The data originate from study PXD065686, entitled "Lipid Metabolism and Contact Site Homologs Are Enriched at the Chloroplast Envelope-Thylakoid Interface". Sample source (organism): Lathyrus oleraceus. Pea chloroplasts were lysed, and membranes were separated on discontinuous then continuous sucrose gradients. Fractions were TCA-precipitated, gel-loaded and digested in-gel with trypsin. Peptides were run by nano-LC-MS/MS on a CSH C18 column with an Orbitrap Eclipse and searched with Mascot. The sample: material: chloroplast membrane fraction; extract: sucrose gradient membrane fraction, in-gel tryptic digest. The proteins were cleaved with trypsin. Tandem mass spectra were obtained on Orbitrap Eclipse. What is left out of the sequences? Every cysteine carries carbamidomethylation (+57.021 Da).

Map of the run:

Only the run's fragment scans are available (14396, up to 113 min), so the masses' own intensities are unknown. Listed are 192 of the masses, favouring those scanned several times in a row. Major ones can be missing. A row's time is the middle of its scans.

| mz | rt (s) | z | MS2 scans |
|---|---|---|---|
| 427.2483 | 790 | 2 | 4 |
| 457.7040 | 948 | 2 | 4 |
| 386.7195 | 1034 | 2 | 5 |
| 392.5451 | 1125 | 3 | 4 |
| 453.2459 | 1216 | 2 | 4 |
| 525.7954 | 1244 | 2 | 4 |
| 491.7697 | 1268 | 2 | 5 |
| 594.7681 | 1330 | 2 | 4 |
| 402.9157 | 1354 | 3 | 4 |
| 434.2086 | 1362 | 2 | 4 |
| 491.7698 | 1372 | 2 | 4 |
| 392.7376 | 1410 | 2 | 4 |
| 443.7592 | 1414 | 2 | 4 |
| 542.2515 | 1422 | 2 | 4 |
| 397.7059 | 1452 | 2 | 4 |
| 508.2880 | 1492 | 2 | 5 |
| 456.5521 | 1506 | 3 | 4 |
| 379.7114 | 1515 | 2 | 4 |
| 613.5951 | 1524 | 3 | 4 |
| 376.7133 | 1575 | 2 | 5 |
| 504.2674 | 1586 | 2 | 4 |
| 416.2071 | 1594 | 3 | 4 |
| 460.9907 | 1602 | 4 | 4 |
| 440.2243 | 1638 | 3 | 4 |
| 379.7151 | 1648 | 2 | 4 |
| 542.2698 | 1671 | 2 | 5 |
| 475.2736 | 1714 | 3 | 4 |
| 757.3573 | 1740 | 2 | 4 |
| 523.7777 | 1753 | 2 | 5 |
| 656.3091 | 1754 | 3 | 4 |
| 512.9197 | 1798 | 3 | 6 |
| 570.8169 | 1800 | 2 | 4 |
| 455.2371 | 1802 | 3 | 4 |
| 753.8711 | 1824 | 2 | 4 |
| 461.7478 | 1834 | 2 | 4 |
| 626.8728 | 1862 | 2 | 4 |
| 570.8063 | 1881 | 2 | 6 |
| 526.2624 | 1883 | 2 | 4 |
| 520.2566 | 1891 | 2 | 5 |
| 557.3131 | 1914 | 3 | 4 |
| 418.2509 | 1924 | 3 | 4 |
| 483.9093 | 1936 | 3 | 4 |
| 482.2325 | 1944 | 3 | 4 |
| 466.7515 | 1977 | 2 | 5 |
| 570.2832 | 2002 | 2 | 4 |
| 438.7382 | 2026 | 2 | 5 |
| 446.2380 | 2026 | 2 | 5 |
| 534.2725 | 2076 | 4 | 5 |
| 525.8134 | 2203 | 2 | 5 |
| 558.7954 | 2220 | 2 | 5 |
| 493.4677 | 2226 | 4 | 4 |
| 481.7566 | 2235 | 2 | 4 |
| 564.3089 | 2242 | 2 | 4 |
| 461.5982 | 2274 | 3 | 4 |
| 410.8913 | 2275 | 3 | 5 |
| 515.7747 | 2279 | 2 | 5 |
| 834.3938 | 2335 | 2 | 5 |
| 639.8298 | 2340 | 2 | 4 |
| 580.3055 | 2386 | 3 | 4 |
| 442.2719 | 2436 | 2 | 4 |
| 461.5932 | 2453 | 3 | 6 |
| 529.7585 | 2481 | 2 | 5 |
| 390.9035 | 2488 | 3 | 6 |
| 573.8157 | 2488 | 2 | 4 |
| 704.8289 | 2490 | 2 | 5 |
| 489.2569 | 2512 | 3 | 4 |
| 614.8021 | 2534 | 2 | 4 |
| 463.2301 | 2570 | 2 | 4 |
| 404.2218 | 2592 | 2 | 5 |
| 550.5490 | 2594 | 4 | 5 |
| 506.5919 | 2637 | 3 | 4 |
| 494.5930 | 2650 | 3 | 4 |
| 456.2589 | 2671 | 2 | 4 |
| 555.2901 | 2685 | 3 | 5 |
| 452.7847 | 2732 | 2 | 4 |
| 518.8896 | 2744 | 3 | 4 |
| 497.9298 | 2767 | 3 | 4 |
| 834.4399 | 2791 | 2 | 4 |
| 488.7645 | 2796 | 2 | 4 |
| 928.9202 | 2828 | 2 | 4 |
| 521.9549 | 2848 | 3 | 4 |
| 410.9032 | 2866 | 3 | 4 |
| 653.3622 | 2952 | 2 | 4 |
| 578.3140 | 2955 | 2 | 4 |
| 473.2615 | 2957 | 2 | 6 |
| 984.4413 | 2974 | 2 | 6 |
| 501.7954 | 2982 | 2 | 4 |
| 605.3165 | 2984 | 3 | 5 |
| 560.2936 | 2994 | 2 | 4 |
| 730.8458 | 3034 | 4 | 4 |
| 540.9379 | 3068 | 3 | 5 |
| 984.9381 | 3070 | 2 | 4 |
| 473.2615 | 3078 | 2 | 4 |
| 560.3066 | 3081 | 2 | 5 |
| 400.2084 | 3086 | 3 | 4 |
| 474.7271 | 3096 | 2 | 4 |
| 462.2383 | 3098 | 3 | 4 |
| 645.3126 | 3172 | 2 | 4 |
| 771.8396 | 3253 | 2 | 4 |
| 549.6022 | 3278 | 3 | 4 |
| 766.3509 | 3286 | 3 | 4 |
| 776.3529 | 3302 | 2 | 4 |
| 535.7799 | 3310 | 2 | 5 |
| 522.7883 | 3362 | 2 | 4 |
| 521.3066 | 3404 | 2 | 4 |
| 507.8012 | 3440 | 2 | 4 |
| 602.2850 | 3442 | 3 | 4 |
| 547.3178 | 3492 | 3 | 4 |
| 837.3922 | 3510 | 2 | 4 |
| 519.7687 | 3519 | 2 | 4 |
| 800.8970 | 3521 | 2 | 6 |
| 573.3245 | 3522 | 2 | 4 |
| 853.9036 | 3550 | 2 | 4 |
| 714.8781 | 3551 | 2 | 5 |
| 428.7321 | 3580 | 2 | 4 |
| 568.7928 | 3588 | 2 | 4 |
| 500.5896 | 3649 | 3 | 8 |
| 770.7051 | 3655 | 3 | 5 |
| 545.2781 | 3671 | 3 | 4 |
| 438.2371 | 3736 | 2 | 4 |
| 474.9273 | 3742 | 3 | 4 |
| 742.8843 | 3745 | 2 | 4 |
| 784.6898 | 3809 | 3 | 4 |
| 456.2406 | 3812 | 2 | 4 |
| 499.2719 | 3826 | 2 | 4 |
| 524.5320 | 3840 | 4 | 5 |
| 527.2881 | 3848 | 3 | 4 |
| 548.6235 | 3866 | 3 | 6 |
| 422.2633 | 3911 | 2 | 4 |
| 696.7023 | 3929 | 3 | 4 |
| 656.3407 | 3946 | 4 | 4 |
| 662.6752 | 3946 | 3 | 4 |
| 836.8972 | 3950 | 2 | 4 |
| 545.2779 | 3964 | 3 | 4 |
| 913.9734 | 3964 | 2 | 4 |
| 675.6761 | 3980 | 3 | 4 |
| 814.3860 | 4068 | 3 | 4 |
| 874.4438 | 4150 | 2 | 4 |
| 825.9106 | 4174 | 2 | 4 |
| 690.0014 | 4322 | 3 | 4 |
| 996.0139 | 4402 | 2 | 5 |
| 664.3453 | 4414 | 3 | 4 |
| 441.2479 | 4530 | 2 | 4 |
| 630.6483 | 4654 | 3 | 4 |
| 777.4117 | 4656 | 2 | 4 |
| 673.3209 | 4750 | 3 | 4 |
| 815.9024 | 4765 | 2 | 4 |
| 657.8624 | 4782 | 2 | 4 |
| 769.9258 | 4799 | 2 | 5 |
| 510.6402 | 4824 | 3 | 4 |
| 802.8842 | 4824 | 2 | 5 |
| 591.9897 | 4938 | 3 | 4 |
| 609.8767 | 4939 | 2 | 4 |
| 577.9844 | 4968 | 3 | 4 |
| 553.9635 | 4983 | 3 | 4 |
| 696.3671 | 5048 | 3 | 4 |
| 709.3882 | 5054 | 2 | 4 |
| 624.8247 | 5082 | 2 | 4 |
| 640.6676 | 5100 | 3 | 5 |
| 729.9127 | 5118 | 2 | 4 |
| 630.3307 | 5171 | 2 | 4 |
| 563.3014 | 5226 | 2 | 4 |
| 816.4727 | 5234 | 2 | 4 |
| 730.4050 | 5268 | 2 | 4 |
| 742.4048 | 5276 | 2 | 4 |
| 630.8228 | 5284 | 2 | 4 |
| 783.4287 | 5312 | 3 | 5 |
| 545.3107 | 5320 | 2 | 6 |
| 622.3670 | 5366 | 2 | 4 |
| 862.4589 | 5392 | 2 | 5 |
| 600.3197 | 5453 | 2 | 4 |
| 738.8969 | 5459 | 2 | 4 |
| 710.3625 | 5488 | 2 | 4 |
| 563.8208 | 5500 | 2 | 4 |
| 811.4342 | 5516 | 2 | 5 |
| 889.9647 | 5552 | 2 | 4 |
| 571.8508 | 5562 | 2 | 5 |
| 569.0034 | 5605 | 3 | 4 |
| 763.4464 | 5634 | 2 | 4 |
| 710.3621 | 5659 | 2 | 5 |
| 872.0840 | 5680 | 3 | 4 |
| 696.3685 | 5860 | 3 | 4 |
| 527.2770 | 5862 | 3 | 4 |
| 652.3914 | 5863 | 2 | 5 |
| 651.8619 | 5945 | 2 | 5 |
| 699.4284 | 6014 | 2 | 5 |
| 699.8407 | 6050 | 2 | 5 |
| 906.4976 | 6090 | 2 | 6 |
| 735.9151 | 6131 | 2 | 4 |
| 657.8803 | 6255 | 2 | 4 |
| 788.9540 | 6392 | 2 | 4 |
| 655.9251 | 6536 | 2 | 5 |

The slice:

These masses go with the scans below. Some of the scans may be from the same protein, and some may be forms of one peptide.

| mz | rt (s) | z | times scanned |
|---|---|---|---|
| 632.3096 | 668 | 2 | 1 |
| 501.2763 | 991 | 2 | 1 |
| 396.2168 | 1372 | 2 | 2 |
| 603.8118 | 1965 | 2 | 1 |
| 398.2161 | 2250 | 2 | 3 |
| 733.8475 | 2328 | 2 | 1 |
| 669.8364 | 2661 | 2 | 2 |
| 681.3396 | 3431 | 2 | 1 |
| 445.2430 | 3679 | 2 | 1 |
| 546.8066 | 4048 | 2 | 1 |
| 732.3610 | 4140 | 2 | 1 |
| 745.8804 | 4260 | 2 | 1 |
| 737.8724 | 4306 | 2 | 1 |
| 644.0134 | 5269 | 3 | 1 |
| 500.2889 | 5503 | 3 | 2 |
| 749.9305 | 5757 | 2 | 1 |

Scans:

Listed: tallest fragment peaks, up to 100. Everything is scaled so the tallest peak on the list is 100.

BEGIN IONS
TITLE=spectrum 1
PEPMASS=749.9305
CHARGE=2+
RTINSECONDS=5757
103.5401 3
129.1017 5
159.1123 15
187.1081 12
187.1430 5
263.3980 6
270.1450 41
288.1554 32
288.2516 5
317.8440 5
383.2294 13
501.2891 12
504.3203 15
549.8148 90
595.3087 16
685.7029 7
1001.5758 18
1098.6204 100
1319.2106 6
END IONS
Annotated peaks: 129.1017 = y1-H2O; 159.1123 = a2; 187.1081 = b2; 270.1450 = b3-H2O; 288.1554 = b3; 383.2294 = b4-H2O; 501.2891 = y9^2+; 504.3203 = y4; 549.8148 = y10^2+; 595.3087 = PPSEAL internal; 1001.5758 = y9; 1098.6204 = y10
Interpretation: SVTLPPSEALPFLK, 90%

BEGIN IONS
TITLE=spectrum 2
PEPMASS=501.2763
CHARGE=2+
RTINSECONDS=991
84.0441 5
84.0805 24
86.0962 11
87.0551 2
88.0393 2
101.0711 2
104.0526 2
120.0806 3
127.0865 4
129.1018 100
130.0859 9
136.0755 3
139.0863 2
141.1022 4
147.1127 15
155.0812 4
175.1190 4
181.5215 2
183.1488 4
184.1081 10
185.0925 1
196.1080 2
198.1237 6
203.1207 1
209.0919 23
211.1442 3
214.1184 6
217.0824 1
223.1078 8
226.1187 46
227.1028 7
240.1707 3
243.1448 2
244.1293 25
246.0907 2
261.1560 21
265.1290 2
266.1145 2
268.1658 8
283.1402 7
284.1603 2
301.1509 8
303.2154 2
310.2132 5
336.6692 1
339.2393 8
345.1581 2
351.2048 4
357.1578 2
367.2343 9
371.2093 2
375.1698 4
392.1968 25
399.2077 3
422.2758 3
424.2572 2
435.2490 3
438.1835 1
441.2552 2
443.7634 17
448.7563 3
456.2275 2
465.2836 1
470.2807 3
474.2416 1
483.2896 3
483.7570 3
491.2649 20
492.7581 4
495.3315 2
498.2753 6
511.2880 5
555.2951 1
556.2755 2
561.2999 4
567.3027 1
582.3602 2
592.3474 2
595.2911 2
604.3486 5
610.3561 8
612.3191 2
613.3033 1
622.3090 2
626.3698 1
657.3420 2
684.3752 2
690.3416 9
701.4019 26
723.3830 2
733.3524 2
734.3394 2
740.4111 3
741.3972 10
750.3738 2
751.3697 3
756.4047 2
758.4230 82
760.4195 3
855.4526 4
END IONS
Annotated peaks: 84.0805 = imm K-NH3; 86.0962 = imm L/I; 87.0551 = imm N; 88.0393 = a1; 104.0526 = imm M; 127.0865 = GP-CO internal; 129.1018 = y1-H2O; 130.0859 = y1-NH3; 147.1127 = y1; 155.0812 = GP internal; 183.1488 = PI-CO internal; 211.1442 = PI internal; 226.1187 = b2-H2O; 227.1028 = b2-NH3; 243.1448 = y2-H2O; 244.1293 = b2; 246.0907 = MN internal; 261.1560 = y2; 268.1658 = GPI internal; 283.1402 = b3-H2O; 301.1509 = b3; 310.2132 = PIV internal; 345.1581 = VMN internal; 351.2048 = y6^2+; 367.2343 = GPIV internal; 375.1698 = y3-NH3; 392.1968 = y3; 435.2490 = y8-NH3^2+; 441.2552 = PIVM internal; 443.7634 = y8^2+; 474.2416 = y4-NH3; 483.2896 = a5; 491.2649 = y4; 492.7581 = precursor-NH3^2+; 511.2880 = b5; 555.2951 = PIVMN internal; 582.3602 = a6; 592.3474 = b6-H2O; 604.3486 = y5; 610.3561 = b6; 684.3752 = y6-NH3; 701.4019 = y6; 723.3830 = b7-H2O; 741.3972 = b7; 758.4230 = y7
Interpretation: DKGPIVMNK, 99%

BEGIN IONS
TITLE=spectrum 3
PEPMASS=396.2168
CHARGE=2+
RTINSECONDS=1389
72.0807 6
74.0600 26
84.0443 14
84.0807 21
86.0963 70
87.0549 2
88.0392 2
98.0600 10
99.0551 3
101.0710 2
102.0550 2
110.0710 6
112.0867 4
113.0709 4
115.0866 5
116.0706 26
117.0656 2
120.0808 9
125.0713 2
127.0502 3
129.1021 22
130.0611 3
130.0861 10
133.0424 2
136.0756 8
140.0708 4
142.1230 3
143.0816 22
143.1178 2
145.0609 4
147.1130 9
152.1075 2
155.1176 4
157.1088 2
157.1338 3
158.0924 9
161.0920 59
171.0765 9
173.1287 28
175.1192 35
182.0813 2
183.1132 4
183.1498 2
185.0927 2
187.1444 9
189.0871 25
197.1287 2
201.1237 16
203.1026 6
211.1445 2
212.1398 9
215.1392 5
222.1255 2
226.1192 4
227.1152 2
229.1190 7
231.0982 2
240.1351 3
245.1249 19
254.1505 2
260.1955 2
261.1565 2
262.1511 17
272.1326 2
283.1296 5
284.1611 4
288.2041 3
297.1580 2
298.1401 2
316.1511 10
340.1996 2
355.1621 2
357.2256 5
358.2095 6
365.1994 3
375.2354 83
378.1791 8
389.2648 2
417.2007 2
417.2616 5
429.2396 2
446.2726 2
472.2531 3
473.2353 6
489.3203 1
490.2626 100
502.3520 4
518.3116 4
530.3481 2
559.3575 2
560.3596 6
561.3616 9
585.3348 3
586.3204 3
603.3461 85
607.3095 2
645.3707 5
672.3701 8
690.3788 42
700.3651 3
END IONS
Annotated peaks: 74.0600 = a1; 86.0963 = imm L/I; 88.0392 = imm D; 112.0867 = imm R-NH3; 157.1088 = y1-H2O; 158.0924 = y1-NH3; 161.0920 = a2; 171.0765 = b2-H2O; 173.1287 = SL-CO internal; 175.1192 = y1; 183.1132 = SL-H2O internal; 189.0871 = b2; 201.1237 = SL internal; 229.1190 = LD internal; 245.1249 = y2-NH3; 262.1511 = y2; 284.1611 = b3-H2O; 298.1401 = SLD-H2O internal; 316.1511 = SLD internal; 357.2256 = y3-H2O; 358.2095 = y3-NH3; 375.2354 = y3; 417.2007 = b4; 472.2531 = y4-H2O; 473.2353 = y4-NH3; 490.2626 = y4; 585.3348 = y5-H2O; 586.3204 = y5-NH3; 603.3461 = y5; 672.3701 = y6-H2O; 690.3788 = y6
Interpretation: TSLDISR, 99%

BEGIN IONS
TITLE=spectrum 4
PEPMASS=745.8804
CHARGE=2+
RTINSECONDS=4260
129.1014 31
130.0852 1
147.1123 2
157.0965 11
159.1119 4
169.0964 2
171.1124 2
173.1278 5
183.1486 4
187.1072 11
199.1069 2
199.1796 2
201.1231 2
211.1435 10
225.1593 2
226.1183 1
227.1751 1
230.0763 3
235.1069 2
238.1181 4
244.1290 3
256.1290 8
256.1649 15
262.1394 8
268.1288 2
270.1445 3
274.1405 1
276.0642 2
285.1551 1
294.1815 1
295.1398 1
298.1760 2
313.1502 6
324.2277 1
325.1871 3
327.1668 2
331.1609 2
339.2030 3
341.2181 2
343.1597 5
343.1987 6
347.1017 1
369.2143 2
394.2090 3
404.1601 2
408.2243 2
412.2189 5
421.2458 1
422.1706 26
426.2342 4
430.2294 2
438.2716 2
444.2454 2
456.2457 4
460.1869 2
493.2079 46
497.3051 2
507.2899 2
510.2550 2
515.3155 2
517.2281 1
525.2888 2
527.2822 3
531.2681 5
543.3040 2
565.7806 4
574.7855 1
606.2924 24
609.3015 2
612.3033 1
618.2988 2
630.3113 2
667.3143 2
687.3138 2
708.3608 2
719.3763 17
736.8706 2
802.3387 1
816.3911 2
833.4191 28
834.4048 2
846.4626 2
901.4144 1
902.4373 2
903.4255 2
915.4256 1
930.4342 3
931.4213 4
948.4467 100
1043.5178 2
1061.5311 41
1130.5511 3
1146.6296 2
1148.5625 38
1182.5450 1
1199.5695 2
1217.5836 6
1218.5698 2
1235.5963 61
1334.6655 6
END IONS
Annotated peaks: none made
Interpretation: no confident match

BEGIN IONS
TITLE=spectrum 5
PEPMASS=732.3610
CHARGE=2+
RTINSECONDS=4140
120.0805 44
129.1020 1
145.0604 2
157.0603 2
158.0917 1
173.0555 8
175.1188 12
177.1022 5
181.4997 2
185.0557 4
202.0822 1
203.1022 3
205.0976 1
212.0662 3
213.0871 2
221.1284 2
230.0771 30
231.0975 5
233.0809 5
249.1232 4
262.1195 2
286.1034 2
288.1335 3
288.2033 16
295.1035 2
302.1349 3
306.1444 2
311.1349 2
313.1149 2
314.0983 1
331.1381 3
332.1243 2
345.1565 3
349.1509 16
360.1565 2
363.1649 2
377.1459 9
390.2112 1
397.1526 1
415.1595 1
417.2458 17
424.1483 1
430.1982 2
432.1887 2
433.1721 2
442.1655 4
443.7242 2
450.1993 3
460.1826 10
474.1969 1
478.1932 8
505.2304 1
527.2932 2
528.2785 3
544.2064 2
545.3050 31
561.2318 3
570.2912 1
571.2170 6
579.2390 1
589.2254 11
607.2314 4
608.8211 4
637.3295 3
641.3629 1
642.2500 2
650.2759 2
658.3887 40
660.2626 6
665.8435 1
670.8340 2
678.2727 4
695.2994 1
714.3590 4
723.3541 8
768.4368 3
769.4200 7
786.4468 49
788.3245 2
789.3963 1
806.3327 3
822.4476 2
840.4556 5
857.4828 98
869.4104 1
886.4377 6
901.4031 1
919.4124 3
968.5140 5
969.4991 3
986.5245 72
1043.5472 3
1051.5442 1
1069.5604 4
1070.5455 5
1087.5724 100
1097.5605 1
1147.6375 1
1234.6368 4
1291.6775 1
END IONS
Annotated peaks: 120.0805 = imm F; 145.0604 = a2; 158.0917 = y1-NH3; 173.0555 = b2; 175.1188 = y1; 177.1022 = GF-CO internal; 202.0822 = a3; 203.1022 = TE-CO internal; 205.0976 = GF internal; 212.0662 = b3-H2O; 213.0871 = TE-H2O internal; 221.1284 = FT-CO internal; 230.0771 = b3; 231.0975 = TE internal; 249.1232 = FT internal; 262.1195 = GGF internal; 288.1335 = GFT-H2O internal; 288.2033 = y2; 302.1349 = TEA internal; 306.1444 = GFT internal; 349.1509 = a4; 363.1649 = GGFT internal; 377.1459 = b4; 417.2458 = y3; 450.1993 = a5; 460.1826 = b5-H2O; 478.1932 = b5; 527.2932 = y4-H2O; 528.2785 = y4-NH3; 545.3050 = y4; 579.2390 = a6; 589.2254 = b6-H2O; 607.2314 = b6; 608.8211 = y10-H2O^2+; 637.3295 = y11-H2O^2+; 641.3629 = y5-NH3; 650.2759 = a7; 658.3887 = y5; 660.2626 = b7-H2O; 665.8435 = y12-H2O^2+; 678.2727 = b7; 723.3541 = precursor-H2O^2+; 768.4368 = y6-H2O; 769.4200 = y6-NH3; 786.4468 = y6; 788.3245 = b8-H2O; 806.3327 = b8; 840.4556 = y7-NH3; 857.4828 = y7; 901.4031 = b9-H2O; 919.4124 = b9; 968.5140 = y8-H2O; 969.4991 = y8-NH3; 986.5245 = y8; 1069.5604 = y9-H2O; 1070.5455 = y9-NH3; 1087.5724 = y9; 1234.6368 = y10
Interpretation: DGGFTEAQLQELR, 99%

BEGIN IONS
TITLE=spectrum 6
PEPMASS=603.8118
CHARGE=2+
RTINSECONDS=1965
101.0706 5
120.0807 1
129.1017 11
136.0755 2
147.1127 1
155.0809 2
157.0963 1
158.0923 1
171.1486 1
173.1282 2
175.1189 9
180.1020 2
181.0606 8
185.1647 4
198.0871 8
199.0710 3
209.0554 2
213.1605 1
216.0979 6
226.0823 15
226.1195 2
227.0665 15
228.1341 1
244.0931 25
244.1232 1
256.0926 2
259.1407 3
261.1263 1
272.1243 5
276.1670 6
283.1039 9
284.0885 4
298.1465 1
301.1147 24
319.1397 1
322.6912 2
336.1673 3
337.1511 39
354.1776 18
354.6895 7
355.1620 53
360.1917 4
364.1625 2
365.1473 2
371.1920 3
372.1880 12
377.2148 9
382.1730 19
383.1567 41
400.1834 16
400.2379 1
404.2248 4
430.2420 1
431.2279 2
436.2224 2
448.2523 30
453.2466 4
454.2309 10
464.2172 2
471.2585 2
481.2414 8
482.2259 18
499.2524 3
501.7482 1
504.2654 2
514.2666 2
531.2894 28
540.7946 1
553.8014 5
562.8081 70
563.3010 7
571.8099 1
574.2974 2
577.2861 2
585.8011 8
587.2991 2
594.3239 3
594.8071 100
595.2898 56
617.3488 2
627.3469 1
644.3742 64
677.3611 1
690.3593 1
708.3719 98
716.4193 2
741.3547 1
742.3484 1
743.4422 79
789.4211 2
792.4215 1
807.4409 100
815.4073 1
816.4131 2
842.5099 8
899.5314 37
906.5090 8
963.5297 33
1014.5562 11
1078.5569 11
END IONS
Annotated peaks: 101.0706 = a1; 129.1017 = GV-CO internal; 157.0963 = GV internal; 158.0923 = y1-NH3; 175.1189 = y1; 185.1647 = VL-CO internal; 213.1605 = VL internal; 216.0979 = a2; 226.0823 = b2-H2O; 227.0665 = b2-NH3; 244.0931 = b2; 259.1407 = y2-NH3; 261.1263 = LM[+15.9949] internal; 272.1243 = DGV internal; 276.1670 = y2; 283.1039 = b3-H2O; 284.0885 = b3-NH3; 298.1465 = y5^2+; 301.1147 = b3; 322.6912 = y6-CH4SO^2+; 354.6895 = y6^2+; 360.1917 = y3-NH3; 371.1920 = DGVV internal; 372.1880 = a4; 377.2148 = y3; 382.1730 = b4-H2O; 383.1567 = b4-NH3; 400.1834 = b4; 404.2248 = y7^2+; 430.2420 = y4-H2O; 431.2279 = y4-NH3; 448.2523 = y4; 471.2585 = a5; 481.2414 = b5-H2O; 482.2259 = b5-NH3; 499.2524 = b5; 531.2894 = y5-CH4SO; 571.8099 = precursor-CH4SO^2+; 594.3239 = b6-H2O; 594.8071 = precursor-H2O^2+; 595.2898 = y5; 644.3742 = y6-CH4SO; 690.3593 = y6-H2O; 708.3719 = y6; 741.3547 = b7-H2O; 742.3484 = b7-NH3; 743.4422 = y7-CH4SO; 807.4409 = y7; 842.5099 = y8-CH4SO; 899.5314 = y9-CH4SO; 906.5090 = y8; 963.5297 = y9; 1014.5562 = y10-CH4SO; 1078.5569 = y10
Interpretation: QDGVVLM[+15.9949]ATTR, 99%

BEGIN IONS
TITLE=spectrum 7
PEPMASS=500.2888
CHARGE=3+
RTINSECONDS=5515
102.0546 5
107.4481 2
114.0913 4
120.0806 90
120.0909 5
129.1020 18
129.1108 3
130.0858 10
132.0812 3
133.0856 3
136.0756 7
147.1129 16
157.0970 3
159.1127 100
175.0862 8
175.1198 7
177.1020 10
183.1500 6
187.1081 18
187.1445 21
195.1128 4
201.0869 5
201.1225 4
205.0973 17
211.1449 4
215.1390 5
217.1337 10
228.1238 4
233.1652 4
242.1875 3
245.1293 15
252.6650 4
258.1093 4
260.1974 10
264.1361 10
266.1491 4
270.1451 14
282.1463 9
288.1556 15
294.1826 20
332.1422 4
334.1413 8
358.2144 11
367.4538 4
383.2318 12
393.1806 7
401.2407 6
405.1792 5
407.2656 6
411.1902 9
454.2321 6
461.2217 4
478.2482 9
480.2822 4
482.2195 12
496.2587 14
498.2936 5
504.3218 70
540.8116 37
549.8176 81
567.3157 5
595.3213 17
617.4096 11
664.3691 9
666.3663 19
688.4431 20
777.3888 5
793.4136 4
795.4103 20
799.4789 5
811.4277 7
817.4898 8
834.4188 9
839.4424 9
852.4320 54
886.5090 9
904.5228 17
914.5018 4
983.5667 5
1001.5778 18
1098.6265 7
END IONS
Same neutral mass as scan 1, in a different charge state, but 4 min earlier. Recurring here: scan 1's b2, b3, y4, y9, y10 and y10^2+.
Annotated peaks: 102.0546 = imm E; 120.0806 = imm F; 129.1020 = y1-H2O; 130.0858 = y1-NH3; 147.1129 = y1; 159.1127 = a2; 183.1500 = LP-CO internal; 187.1081 = b2; 187.1445 = TL-CO internal; 195.1128 = PP internal; 201.0869 = EA internal; 201.1225 = VT internal; 211.1449 = LP internal; 215.1390 = TL internal; 217.1337 = PF-CO internal; 242.1875 = y2-H2O; 245.1293 = PF internal; 252.6650 = y4^2+; 260.1974 = y2; 264.1361 = PPS-H2O internal; 270.1451 = b3-H2O; 282.1463 = PPS internal; 288.1556 = b3; 358.2144 = LPF internal; 383.2318 = b4-H2O; 401.2407 = b4; 407.2656 = y3; 411.1902 = PPSE internal; 480.2822 = b5-H2O; 498.2936 = b5; 504.3218 = y4; 540.8116 = y10-H2O^2+; 549.8176 = y10^2+; 617.4096 = y5; 664.3691 = b7-H2O; 688.4431 = y6; 793.4136 = b8-H2O; 799.4789 = y7-H2O; 811.4277 = b8; 817.4898 = y7; 886.5090 = y8-H2O; 904.5228 = y8; 983.5667 = y9-H2O; 1001.5778 = y9; 1098.6265 = y10
Interpretation: SVTLPPSEALPFLK, 99%

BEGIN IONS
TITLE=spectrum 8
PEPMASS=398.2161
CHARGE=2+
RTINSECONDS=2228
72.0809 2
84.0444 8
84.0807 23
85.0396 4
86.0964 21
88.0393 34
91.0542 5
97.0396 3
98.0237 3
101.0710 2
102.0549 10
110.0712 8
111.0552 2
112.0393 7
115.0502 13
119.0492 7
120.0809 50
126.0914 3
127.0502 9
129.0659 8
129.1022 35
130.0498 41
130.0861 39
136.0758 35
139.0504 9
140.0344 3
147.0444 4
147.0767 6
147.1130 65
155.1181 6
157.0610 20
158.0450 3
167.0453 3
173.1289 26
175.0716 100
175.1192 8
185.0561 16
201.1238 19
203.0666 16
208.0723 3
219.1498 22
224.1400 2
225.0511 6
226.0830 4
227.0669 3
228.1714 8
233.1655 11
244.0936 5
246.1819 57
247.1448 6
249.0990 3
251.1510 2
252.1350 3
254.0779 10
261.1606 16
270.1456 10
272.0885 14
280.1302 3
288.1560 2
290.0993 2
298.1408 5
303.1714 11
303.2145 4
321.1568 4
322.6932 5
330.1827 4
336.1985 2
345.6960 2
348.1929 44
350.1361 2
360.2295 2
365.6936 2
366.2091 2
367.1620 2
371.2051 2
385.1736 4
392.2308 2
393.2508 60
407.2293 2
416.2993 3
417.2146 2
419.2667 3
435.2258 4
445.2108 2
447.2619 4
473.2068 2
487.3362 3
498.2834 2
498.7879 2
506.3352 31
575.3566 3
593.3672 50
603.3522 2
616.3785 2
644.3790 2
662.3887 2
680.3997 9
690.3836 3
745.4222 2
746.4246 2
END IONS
Annotated peaks: 72.0809 = imm V; 84.0807 = imm K-NH3; 86.0964 = imm L/I; 88.0393 = a1; 120.0809 = imm F; 129.1022 = y1-H2O; 130.0861 = y1-NH3; 147.1130 = y1; 173.1289 = SL-CO internal; 175.0716 = a2; 185.0561 = b2-H2O; 201.1238 = SL internal; 203.0666 = b2; 219.1498 = FV-CO internal; 228.1714 = y2-H2O; 233.1655 = LF-CO internal; 246.1819 = y2; 247.1448 = FV internal; 261.1606 = LF internal; 270.1456 = SSL-H2O internal; 272.0885 = b3-H2O; 288.1560 = SSL internal; 290.0993 = b3; 330.1827 = SLF-H2O internal; 348.1929 = SLF internal; 360.2295 = LFV internal; 385.1736 = b4-H2O; 393.2508 = y3; 435.2258 = SSLF internal; 447.2619 = SLFV internal; 506.3352 = y4; 575.3566 = y5-H2O; 593.3672 = y5; 662.3887 = y6-H2O; 680.3997 = y6
Interpretation: DSSLFVK, 99%
Probable co-eluting peptide: YGDEQHLEEALKR (4+, m/z 397.70): 175.1192 = y1; 303.2145 = y2; 416.2993 = y3; 487.3362 = y4; 616.3785 = y5; 745.4222 = y6

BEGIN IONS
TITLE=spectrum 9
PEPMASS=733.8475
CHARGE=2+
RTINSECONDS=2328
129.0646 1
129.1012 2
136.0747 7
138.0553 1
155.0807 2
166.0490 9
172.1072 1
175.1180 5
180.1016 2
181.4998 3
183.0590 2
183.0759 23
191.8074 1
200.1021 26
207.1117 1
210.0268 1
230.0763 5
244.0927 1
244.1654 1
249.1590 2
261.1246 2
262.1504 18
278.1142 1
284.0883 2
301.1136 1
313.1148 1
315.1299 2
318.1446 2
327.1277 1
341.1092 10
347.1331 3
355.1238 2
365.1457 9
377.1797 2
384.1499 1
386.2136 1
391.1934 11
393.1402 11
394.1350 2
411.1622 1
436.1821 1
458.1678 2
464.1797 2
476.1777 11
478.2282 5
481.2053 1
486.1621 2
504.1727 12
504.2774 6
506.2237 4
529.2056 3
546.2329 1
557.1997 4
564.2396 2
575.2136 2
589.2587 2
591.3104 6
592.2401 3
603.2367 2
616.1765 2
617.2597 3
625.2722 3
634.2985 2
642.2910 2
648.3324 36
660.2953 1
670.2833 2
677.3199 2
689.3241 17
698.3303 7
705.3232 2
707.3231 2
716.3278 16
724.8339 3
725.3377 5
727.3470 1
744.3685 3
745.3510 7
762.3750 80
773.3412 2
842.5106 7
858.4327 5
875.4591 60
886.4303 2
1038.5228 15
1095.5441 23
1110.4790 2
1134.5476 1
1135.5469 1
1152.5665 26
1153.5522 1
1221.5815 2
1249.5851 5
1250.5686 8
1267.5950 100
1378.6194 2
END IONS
Annotated peaks: 136.0747 = imm Y; 172.1072 = a2; 175.1180 = y1; 183.0759 = b2-NH3; 200.1021 = b2; 230.0763 = N[+0.9840]GG internal; 244.0927 = QN[+0.9840] internal; 262.1504 = y2; 278.1142 = GGY internal; 301.1136 = QN[+0.9840]G internal; 315.1299 = b3; 355.1238 = b4-NH3; 391.1934 = y3; 393.1402 = N[+0.9840]GGY internal; 411.1622 = b5-H2O; 504.2774 = y4; 564.2396 = a6; 575.2136 = b6-NH3; 591.3104 = y5; 592.2401 = b6; 634.2985 = y12^2+; 648.3324 = y6; 689.3241 = y13-H2O^2+; 698.3303 = y13^2+; 705.3232 = b7; 725.3377 = precursor-NH3^2+; 744.3685 = y7-H2O; 745.3510 = y7-NH3; 762.3750 = y7; 858.4327 = y8-NH3; 875.4591 = y8; 1038.5228 = y9; 1095.5441 = y10; 1134.5476 = y11-H2O; 1135.5469 = y11-NH3; 1152.5665 = y11; 1249.5851 = y12-H2O; 1250.5686 = y12-NH3; 1267.5950 = y12; 1378.6194 = y13-NH3
Interpretation: AQN[+0.9840]GGYINGSIESR, 99%

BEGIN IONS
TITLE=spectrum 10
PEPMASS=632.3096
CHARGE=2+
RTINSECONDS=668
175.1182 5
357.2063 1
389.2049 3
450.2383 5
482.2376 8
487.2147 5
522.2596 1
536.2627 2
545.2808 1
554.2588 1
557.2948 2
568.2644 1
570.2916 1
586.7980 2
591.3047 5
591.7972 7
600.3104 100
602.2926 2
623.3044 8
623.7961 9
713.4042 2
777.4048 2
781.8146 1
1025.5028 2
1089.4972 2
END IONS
Annotated peaks: 175.1182 = y1; 357.2063 = y6-CH4SO^2+; 389.2049 = y6^2+; 450.2383 = y8-CH4SO^2+; 482.2376 = y8^2+; 487.2147 = b5; 536.2627 = y10-CH4SO^2+; 568.2644 = y10^2+; 600.3104 = precursor-CH4SO^2+; 623.3044 = precursor-H2O^2+; 623.7961 = precursor-NH3^2+; 713.4042 = y6-CH4SO; 777.4048 = y6; 1025.5028 = b10-CH4SO; 1089.4972 = b10
Interpretation: KGDADM[+15.9949]EAVRR, 90%

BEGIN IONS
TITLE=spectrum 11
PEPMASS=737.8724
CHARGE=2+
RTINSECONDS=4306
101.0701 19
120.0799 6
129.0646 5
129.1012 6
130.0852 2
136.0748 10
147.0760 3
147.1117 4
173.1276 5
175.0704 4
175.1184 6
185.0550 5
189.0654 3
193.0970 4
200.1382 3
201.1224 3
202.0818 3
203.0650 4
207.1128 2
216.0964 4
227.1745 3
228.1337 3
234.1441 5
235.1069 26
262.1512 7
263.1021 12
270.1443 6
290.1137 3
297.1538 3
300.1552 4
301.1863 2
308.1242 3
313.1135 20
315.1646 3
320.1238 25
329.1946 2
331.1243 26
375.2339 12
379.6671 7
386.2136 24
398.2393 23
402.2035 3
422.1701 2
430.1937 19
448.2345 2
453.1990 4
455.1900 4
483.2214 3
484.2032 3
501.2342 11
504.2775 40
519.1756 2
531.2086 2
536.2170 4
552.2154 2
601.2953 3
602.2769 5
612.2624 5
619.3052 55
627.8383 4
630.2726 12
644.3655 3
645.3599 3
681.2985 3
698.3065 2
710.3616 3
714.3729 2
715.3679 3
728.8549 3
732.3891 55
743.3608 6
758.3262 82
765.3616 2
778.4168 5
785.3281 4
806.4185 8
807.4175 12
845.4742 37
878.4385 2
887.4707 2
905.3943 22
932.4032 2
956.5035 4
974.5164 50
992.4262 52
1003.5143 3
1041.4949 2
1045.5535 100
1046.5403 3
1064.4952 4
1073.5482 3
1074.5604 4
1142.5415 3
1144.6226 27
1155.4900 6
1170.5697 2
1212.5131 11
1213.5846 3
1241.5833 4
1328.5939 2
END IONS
Annotated peaks: 101.0701 = imm Q; 173.1276 = IS-CO internal; 175.0704 = a2; 175.1184 = y1; 185.0550 = b2-H2O; 200.1382 = QV-CO internal; 201.1224 = IS internal; 203.0650 = b2; 216.0964 = SQ internal; 227.1745 = IL internal; 228.1337 = QV internal; 262.1512 = y2; 297.1538 = SQV-H2O internal; 300.1552 = VAE internal; 313.1135 = b3-H2O; 315.1646 = SQV internal; 331.1243 = b3; 375.2339 = y3; 430.1937 = b4; 483.2214 = b5-H2O; 484.2032 = b5-NH3; 501.2342 = b5; 504.2775 = y4; 601.2953 = y5-H2O; 602.2769 = y5-NH3; 612.2624 = b6-H2O; 619.3052 = y5; 627.8383 = y11-H2O^2+; 630.2726 = b6; 714.3729 = y6-H2O; 715.3679 = y6-NH3; 732.3891 = y6; 743.3608 = b7; 845.4742 = y7; 956.5035 = y8-H2O; 974.5164 = y8; 1045.5535 = y9; 1144.6226 = y10; 1213.5846 = b11
Interpretation: DSQVAEILN[+0.9840]EISR, 99%

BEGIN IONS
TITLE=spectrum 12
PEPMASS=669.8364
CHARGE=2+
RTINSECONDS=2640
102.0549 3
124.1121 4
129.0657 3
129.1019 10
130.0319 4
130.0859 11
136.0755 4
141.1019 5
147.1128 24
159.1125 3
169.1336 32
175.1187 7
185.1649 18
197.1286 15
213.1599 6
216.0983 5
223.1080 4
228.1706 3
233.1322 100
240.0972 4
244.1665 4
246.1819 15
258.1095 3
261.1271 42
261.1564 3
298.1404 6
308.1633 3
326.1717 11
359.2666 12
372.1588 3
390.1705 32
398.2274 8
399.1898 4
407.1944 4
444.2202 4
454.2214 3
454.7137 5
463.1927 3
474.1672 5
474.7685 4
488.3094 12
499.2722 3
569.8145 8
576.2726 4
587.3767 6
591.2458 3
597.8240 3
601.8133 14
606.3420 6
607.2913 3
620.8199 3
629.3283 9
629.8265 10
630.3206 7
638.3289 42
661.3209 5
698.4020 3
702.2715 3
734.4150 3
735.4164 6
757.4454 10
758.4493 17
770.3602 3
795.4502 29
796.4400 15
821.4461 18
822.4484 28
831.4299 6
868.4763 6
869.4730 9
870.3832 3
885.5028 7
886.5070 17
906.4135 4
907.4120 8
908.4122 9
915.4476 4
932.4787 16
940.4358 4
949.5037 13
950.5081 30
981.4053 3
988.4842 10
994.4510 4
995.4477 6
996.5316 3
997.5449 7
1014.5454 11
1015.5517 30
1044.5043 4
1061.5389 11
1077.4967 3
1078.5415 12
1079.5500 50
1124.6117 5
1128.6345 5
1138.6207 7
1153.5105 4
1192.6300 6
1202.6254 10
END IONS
Annotated peaks: 102.0549 = imm E; 129.1019 = y1-H2O; 130.0859 = y1-NH3; 147.1128 = y1; 197.1286 = b2-CH4SO; 228.1706 = y2-H2O; 233.1322 = a2; 246.1819 = y2; 261.1271 = b2; 326.1717 = b3-CH4SO; 359.2666 = y3; 372.1588 = b3-H2O; 390.1705 = b3; 488.3094 = y4; 587.3767 = y5; 661.3209 = precursor-NH3^2+; 734.4150 = y6; 757.4454 = y7-CH4SO; 821.4461 = y7; 885.5028 = y8-CH4SO; 932.4787 = y8-NH3; 949.5037 = y8; 1014.5454 = y9-CH4SO; 1078.5415 = y9
Interpretation: M[+15.9949]LEQSM[+15.9949]VELVK, 99%

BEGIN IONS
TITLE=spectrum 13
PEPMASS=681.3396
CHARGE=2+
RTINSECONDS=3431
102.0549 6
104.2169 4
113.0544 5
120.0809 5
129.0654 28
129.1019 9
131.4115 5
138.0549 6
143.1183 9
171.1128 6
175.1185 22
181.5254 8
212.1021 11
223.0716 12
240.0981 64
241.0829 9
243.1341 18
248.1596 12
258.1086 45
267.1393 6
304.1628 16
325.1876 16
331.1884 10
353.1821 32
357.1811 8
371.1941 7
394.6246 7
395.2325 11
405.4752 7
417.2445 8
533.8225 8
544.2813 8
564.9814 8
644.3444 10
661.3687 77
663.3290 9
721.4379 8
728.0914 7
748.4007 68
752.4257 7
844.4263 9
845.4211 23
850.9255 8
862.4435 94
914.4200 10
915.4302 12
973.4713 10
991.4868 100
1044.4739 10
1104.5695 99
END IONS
Annotated peaks: 102.0549 = a1; 120.0809 = imm F; 175.1185 = y1; 240.0981 = b2-H2O; 241.0829 = b2-NH3; 243.1341 = LE internal; 258.1086 = b2; 304.1628 = y2; 331.1884 = y5^2+; 353.1821 = b3-H2O; 371.1941 = b3; 417.2445 = y3; 544.2813 = y9-NH3^2+; 644.3444 = y5-NH3; 661.3687 = y5; 748.4007 = y6; 844.4263 = y7-H2O; 845.4211 = y7-NH3; 862.4435 = y7; 973.4713 = y8-H2O; 991.4868 = y8; 1104.5695 = y9
Interpretation: EQLENSPFLER, 99%

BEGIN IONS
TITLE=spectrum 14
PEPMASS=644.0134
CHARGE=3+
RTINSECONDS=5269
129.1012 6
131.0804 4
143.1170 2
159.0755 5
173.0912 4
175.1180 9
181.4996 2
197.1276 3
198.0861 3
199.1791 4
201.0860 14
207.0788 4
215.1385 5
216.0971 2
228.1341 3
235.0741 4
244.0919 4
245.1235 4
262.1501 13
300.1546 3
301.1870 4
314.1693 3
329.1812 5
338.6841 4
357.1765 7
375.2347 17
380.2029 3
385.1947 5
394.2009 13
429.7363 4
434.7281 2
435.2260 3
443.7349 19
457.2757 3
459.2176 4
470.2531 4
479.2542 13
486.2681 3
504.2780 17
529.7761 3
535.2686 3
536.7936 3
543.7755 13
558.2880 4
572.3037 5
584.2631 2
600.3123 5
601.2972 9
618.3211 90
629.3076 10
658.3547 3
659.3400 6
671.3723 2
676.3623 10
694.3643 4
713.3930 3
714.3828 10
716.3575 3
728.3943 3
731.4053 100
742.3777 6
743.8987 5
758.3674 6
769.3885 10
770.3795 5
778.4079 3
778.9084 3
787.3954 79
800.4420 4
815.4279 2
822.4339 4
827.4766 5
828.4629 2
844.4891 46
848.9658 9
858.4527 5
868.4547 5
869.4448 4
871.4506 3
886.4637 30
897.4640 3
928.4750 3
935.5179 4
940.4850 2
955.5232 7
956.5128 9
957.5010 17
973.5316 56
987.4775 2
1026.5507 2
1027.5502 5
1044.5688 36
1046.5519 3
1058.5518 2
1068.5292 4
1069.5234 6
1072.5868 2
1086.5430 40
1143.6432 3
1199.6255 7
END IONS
Relative to scan 11, this peptide measures about 455.29 Da heavier. Recurring here: scan 11's y1, y2, y3 and y4.
Annotated peaks: 131.0804 = a2; 159.0755 = b2; 173.0912 = AE-CO internal; 175.1180 = y1; 198.0861 = b3-H2O; 201.0860 = AE internal; 216.0971 = b3; 228.1341 = QV internal; 244.0919 = NE internal; 245.1235 = y2-NH3; 262.1501 = y2; 300.1546 = VAE internal; 301.1870 = a4; 314.1693 = AEI internal; 329.1812 = b4; 357.1765 = LNE internal; 375.2347 = y3; 385.1947 = b8-H2O^2+; 394.2009 = b8^2+; 434.7281 = b9-H2O^2+; 435.2260 = b9-NH3^2+; 443.7349 = b9^2+; 457.2757 = b5; 459.2176 = KDSQ internal; 470.2531 = b10-H2O^2+; 479.2542 = b10^2+; 486.2681 = y4-H2O; 504.2780 = y4; 543.7755 = b11^2+; 572.3037 = b6; 600.3123 = b12^2+; 601.2972 = y5-NH3; 618.3211 = y5; 659.3400 = b7; 713.3930 = y6-H2O; 714.3828 = y6-NH3; 731.4053 = y6; 769.3885 = b8-H2O; 778.4079 = b15^2+; 778.9084 = b15^2+ isotope; 787.3954 = b8; 844.4891 = y7; 848.9658 = y15-H2O^2+; 868.4547 = b9-H2O; 869.4448 = b9-NH3; 886.4637 = b9; 955.5232 = y8-H2O; 956.5128 = y8-NH3; 957.5010 = b10; 973.5316 = y8; 1026.5507 = y9-H2O; 1027.5502 = y9-NH3; 1044.5688 = y9; 1058.5518 = a11; 1068.5292 = b11-H2O; 1069.5234 = b11-NH3; 1086.5430 = b11; 1143.6432 = y10; 1199.6255 = b12
Interpretation: ASGLKDSQVAEILNEISR, 99%

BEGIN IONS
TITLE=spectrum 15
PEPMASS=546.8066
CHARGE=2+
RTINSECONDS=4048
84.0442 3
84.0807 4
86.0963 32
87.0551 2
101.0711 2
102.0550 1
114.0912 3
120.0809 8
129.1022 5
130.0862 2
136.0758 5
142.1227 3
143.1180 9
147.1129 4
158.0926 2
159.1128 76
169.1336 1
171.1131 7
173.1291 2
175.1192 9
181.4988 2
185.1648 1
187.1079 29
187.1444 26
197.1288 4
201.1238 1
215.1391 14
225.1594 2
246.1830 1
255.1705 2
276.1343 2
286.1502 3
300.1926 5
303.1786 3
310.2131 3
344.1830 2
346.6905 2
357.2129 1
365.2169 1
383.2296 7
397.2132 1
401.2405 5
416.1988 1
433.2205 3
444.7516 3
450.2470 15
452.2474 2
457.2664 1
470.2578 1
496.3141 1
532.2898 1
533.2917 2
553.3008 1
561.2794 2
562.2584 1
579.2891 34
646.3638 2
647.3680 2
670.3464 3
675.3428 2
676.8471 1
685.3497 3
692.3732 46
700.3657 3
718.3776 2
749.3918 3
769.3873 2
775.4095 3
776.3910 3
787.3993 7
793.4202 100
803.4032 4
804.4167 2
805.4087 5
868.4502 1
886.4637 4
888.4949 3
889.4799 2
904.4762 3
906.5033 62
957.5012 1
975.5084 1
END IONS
Annotated peaks: 84.0442 = imm E-H2O; 86.0963 = imm L/I; 101.0711 = imm Q; 102.0550 = imm E; 120.0809 = imm F; 158.0926 = y1-NH3; 159.1128 = a2; 175.1192 = y1; 187.1079 = b2; 187.1444 = IT-CO internal; 197.1288 = IT-H2O internal; 215.1391 = IT internal; 276.1343 = FQ internal; 286.1502 = y2-NH3; 300.1926 = b3; 303.1786 = y2; 344.1830 = TLE internal; 346.6905 = y5^2+; 383.2296 = b4-H2O; 397.2132 = y6^2+; 401.2405 = b4; 433.2205 = y3-NH3; 444.7516 = y7-H2O^2+; 450.2470 = y3; 457.2664 = ITLE internal; 496.3141 = b5-H2O; 561.2794 = y4-H2O; 562.2584 = y4-NH3; 579.2891 = y4; 675.3428 = y5-NH3; 692.3732 = y5; 775.4095 = y6-H2O; 776.3910 = y6-NH3; 793.4202 = y6; 888.4949 = y7-H2O; 889.4799 = y7-NH3; 906.5033 = y7
Interpretation: SVITLEFQR, 99%

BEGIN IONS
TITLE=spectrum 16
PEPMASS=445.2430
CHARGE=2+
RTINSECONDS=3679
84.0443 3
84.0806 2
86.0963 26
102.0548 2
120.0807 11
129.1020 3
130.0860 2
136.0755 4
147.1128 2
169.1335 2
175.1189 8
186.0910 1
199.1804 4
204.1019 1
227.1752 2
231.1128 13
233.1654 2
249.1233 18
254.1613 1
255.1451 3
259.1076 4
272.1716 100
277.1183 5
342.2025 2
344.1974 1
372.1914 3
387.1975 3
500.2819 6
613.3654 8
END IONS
Annotated peaks: 84.0443 = imm E-H2O; 86.0963 = imm L/I; 102.0548 = a1; 120.0807 = imm F; 175.1189 = y1; 199.1804 = LL-CO internal; 227.1752 = LL internal; 249.1233 = a2; 254.1613 = y2-H2O; 255.1451 = y2-NH3; 259.1076 = b2-H2O; 272.1716 = y2; 277.1183 = b2; 342.2025 = LLD internal; 372.1914 = b3-H2O; 387.1975 = y3; 500.2819 = y4; 613.3654 = y5
Interpretation: EFLLDPR, 99%

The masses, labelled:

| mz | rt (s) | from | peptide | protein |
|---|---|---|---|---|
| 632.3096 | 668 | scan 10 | KGDADM[+15.9949]EAVRR | Inactive ATP-dependent zinc metalloprotease FTSHI 5 (A0A9D4WB26) |
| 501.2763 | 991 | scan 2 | DKGPIVMNK | Armadillo-like repeats domain-containing protein (A0A9D4W7Y8) |
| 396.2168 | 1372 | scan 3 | TSLDISR | Endoplasmin homolog (A0A9D4VYL1) |
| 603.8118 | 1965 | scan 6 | QDGVVLM[+15.9949]ATTR | Inactive ATP-dependent zinc metalloprotease FTSHI 5 (A0A9D4WB26) |
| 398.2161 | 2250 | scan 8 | DSSLFVK | Armadillo-like repeats domain-containing protein (A0A9D4W7Y8) |
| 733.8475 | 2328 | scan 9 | AQN[+0.9840]GGYINGSIESR | Inactive ATP-dependent zinc metalloprotease FTSHI 5 (A0A9D4WB26) |
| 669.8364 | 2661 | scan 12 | M[+15.9949]LEQSM[+15.9949]VELVK | Inactive ATP-dependent zinc metalloprotease FTSHI 5 (A0A9D4WB26) |
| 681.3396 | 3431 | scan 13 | EQLENSPFLER | Endoplasmin homolog (A0A9D4VYL1) |
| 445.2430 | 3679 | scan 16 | EFLLDPR | non-specific serine/threonine protein kinase (A0A9D5B780) |
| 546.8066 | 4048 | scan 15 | SVITLEFQR | Light-harvesting complex-like protein ohp2 (A0A9D5A721) |
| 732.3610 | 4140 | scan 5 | DGGFTEAQLQELR | non-specific serine/threonine protein kinase (A0A9D5B780) |
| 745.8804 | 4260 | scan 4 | unlabelled | - |
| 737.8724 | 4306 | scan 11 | DSQVAEILN[+0.9840]EISR | Armadillo-like repeats domain-containing protein (A0A9D4W7Y8) |
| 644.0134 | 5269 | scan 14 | ASGLKDSQVAEILNEISR | Armadillo-like repeats domain-containing protein (A0A9D4W7Y8) |
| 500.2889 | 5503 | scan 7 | SVTLPPSEALPFLK | Tic21 (Q09S70) |
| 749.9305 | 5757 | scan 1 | SVTLPPSEALPFLK | Tic21 (Q09S70) |

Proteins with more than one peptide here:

- Scans 2, 8, 11 and 14: 4 peptides of Armadillo-like repeats domain-containing protein (KIW84_063209, A0A9D4W7Y8). These scans cover residues 217-234, 239-247 and 281-287 of its 330 residues.
- Scans 3 and 13: 2 peptides of Endoplasmin homolog (KIW84_060072, A0A9D4VYL1). These scans cover residues 579-589 and 770-776 of its 817 residues.
- Scans 5 and 16: 2 peptides of non-specific serine/threonine protein kinase (KIW84_022900, A0A9D5B780). These scans cover residues 328-334 and 510-522 of its 575 residues.
- Scans 6, 9, 10 and 12: 4 peptides of Inactive ATP-dependent zinc metalloprotease FTSHI 5 (KIW84_063900, A0A9D4WB26). These scans cover residues 148-158, 231-241, 825-835 and 1042-1055 of its 1222 residues.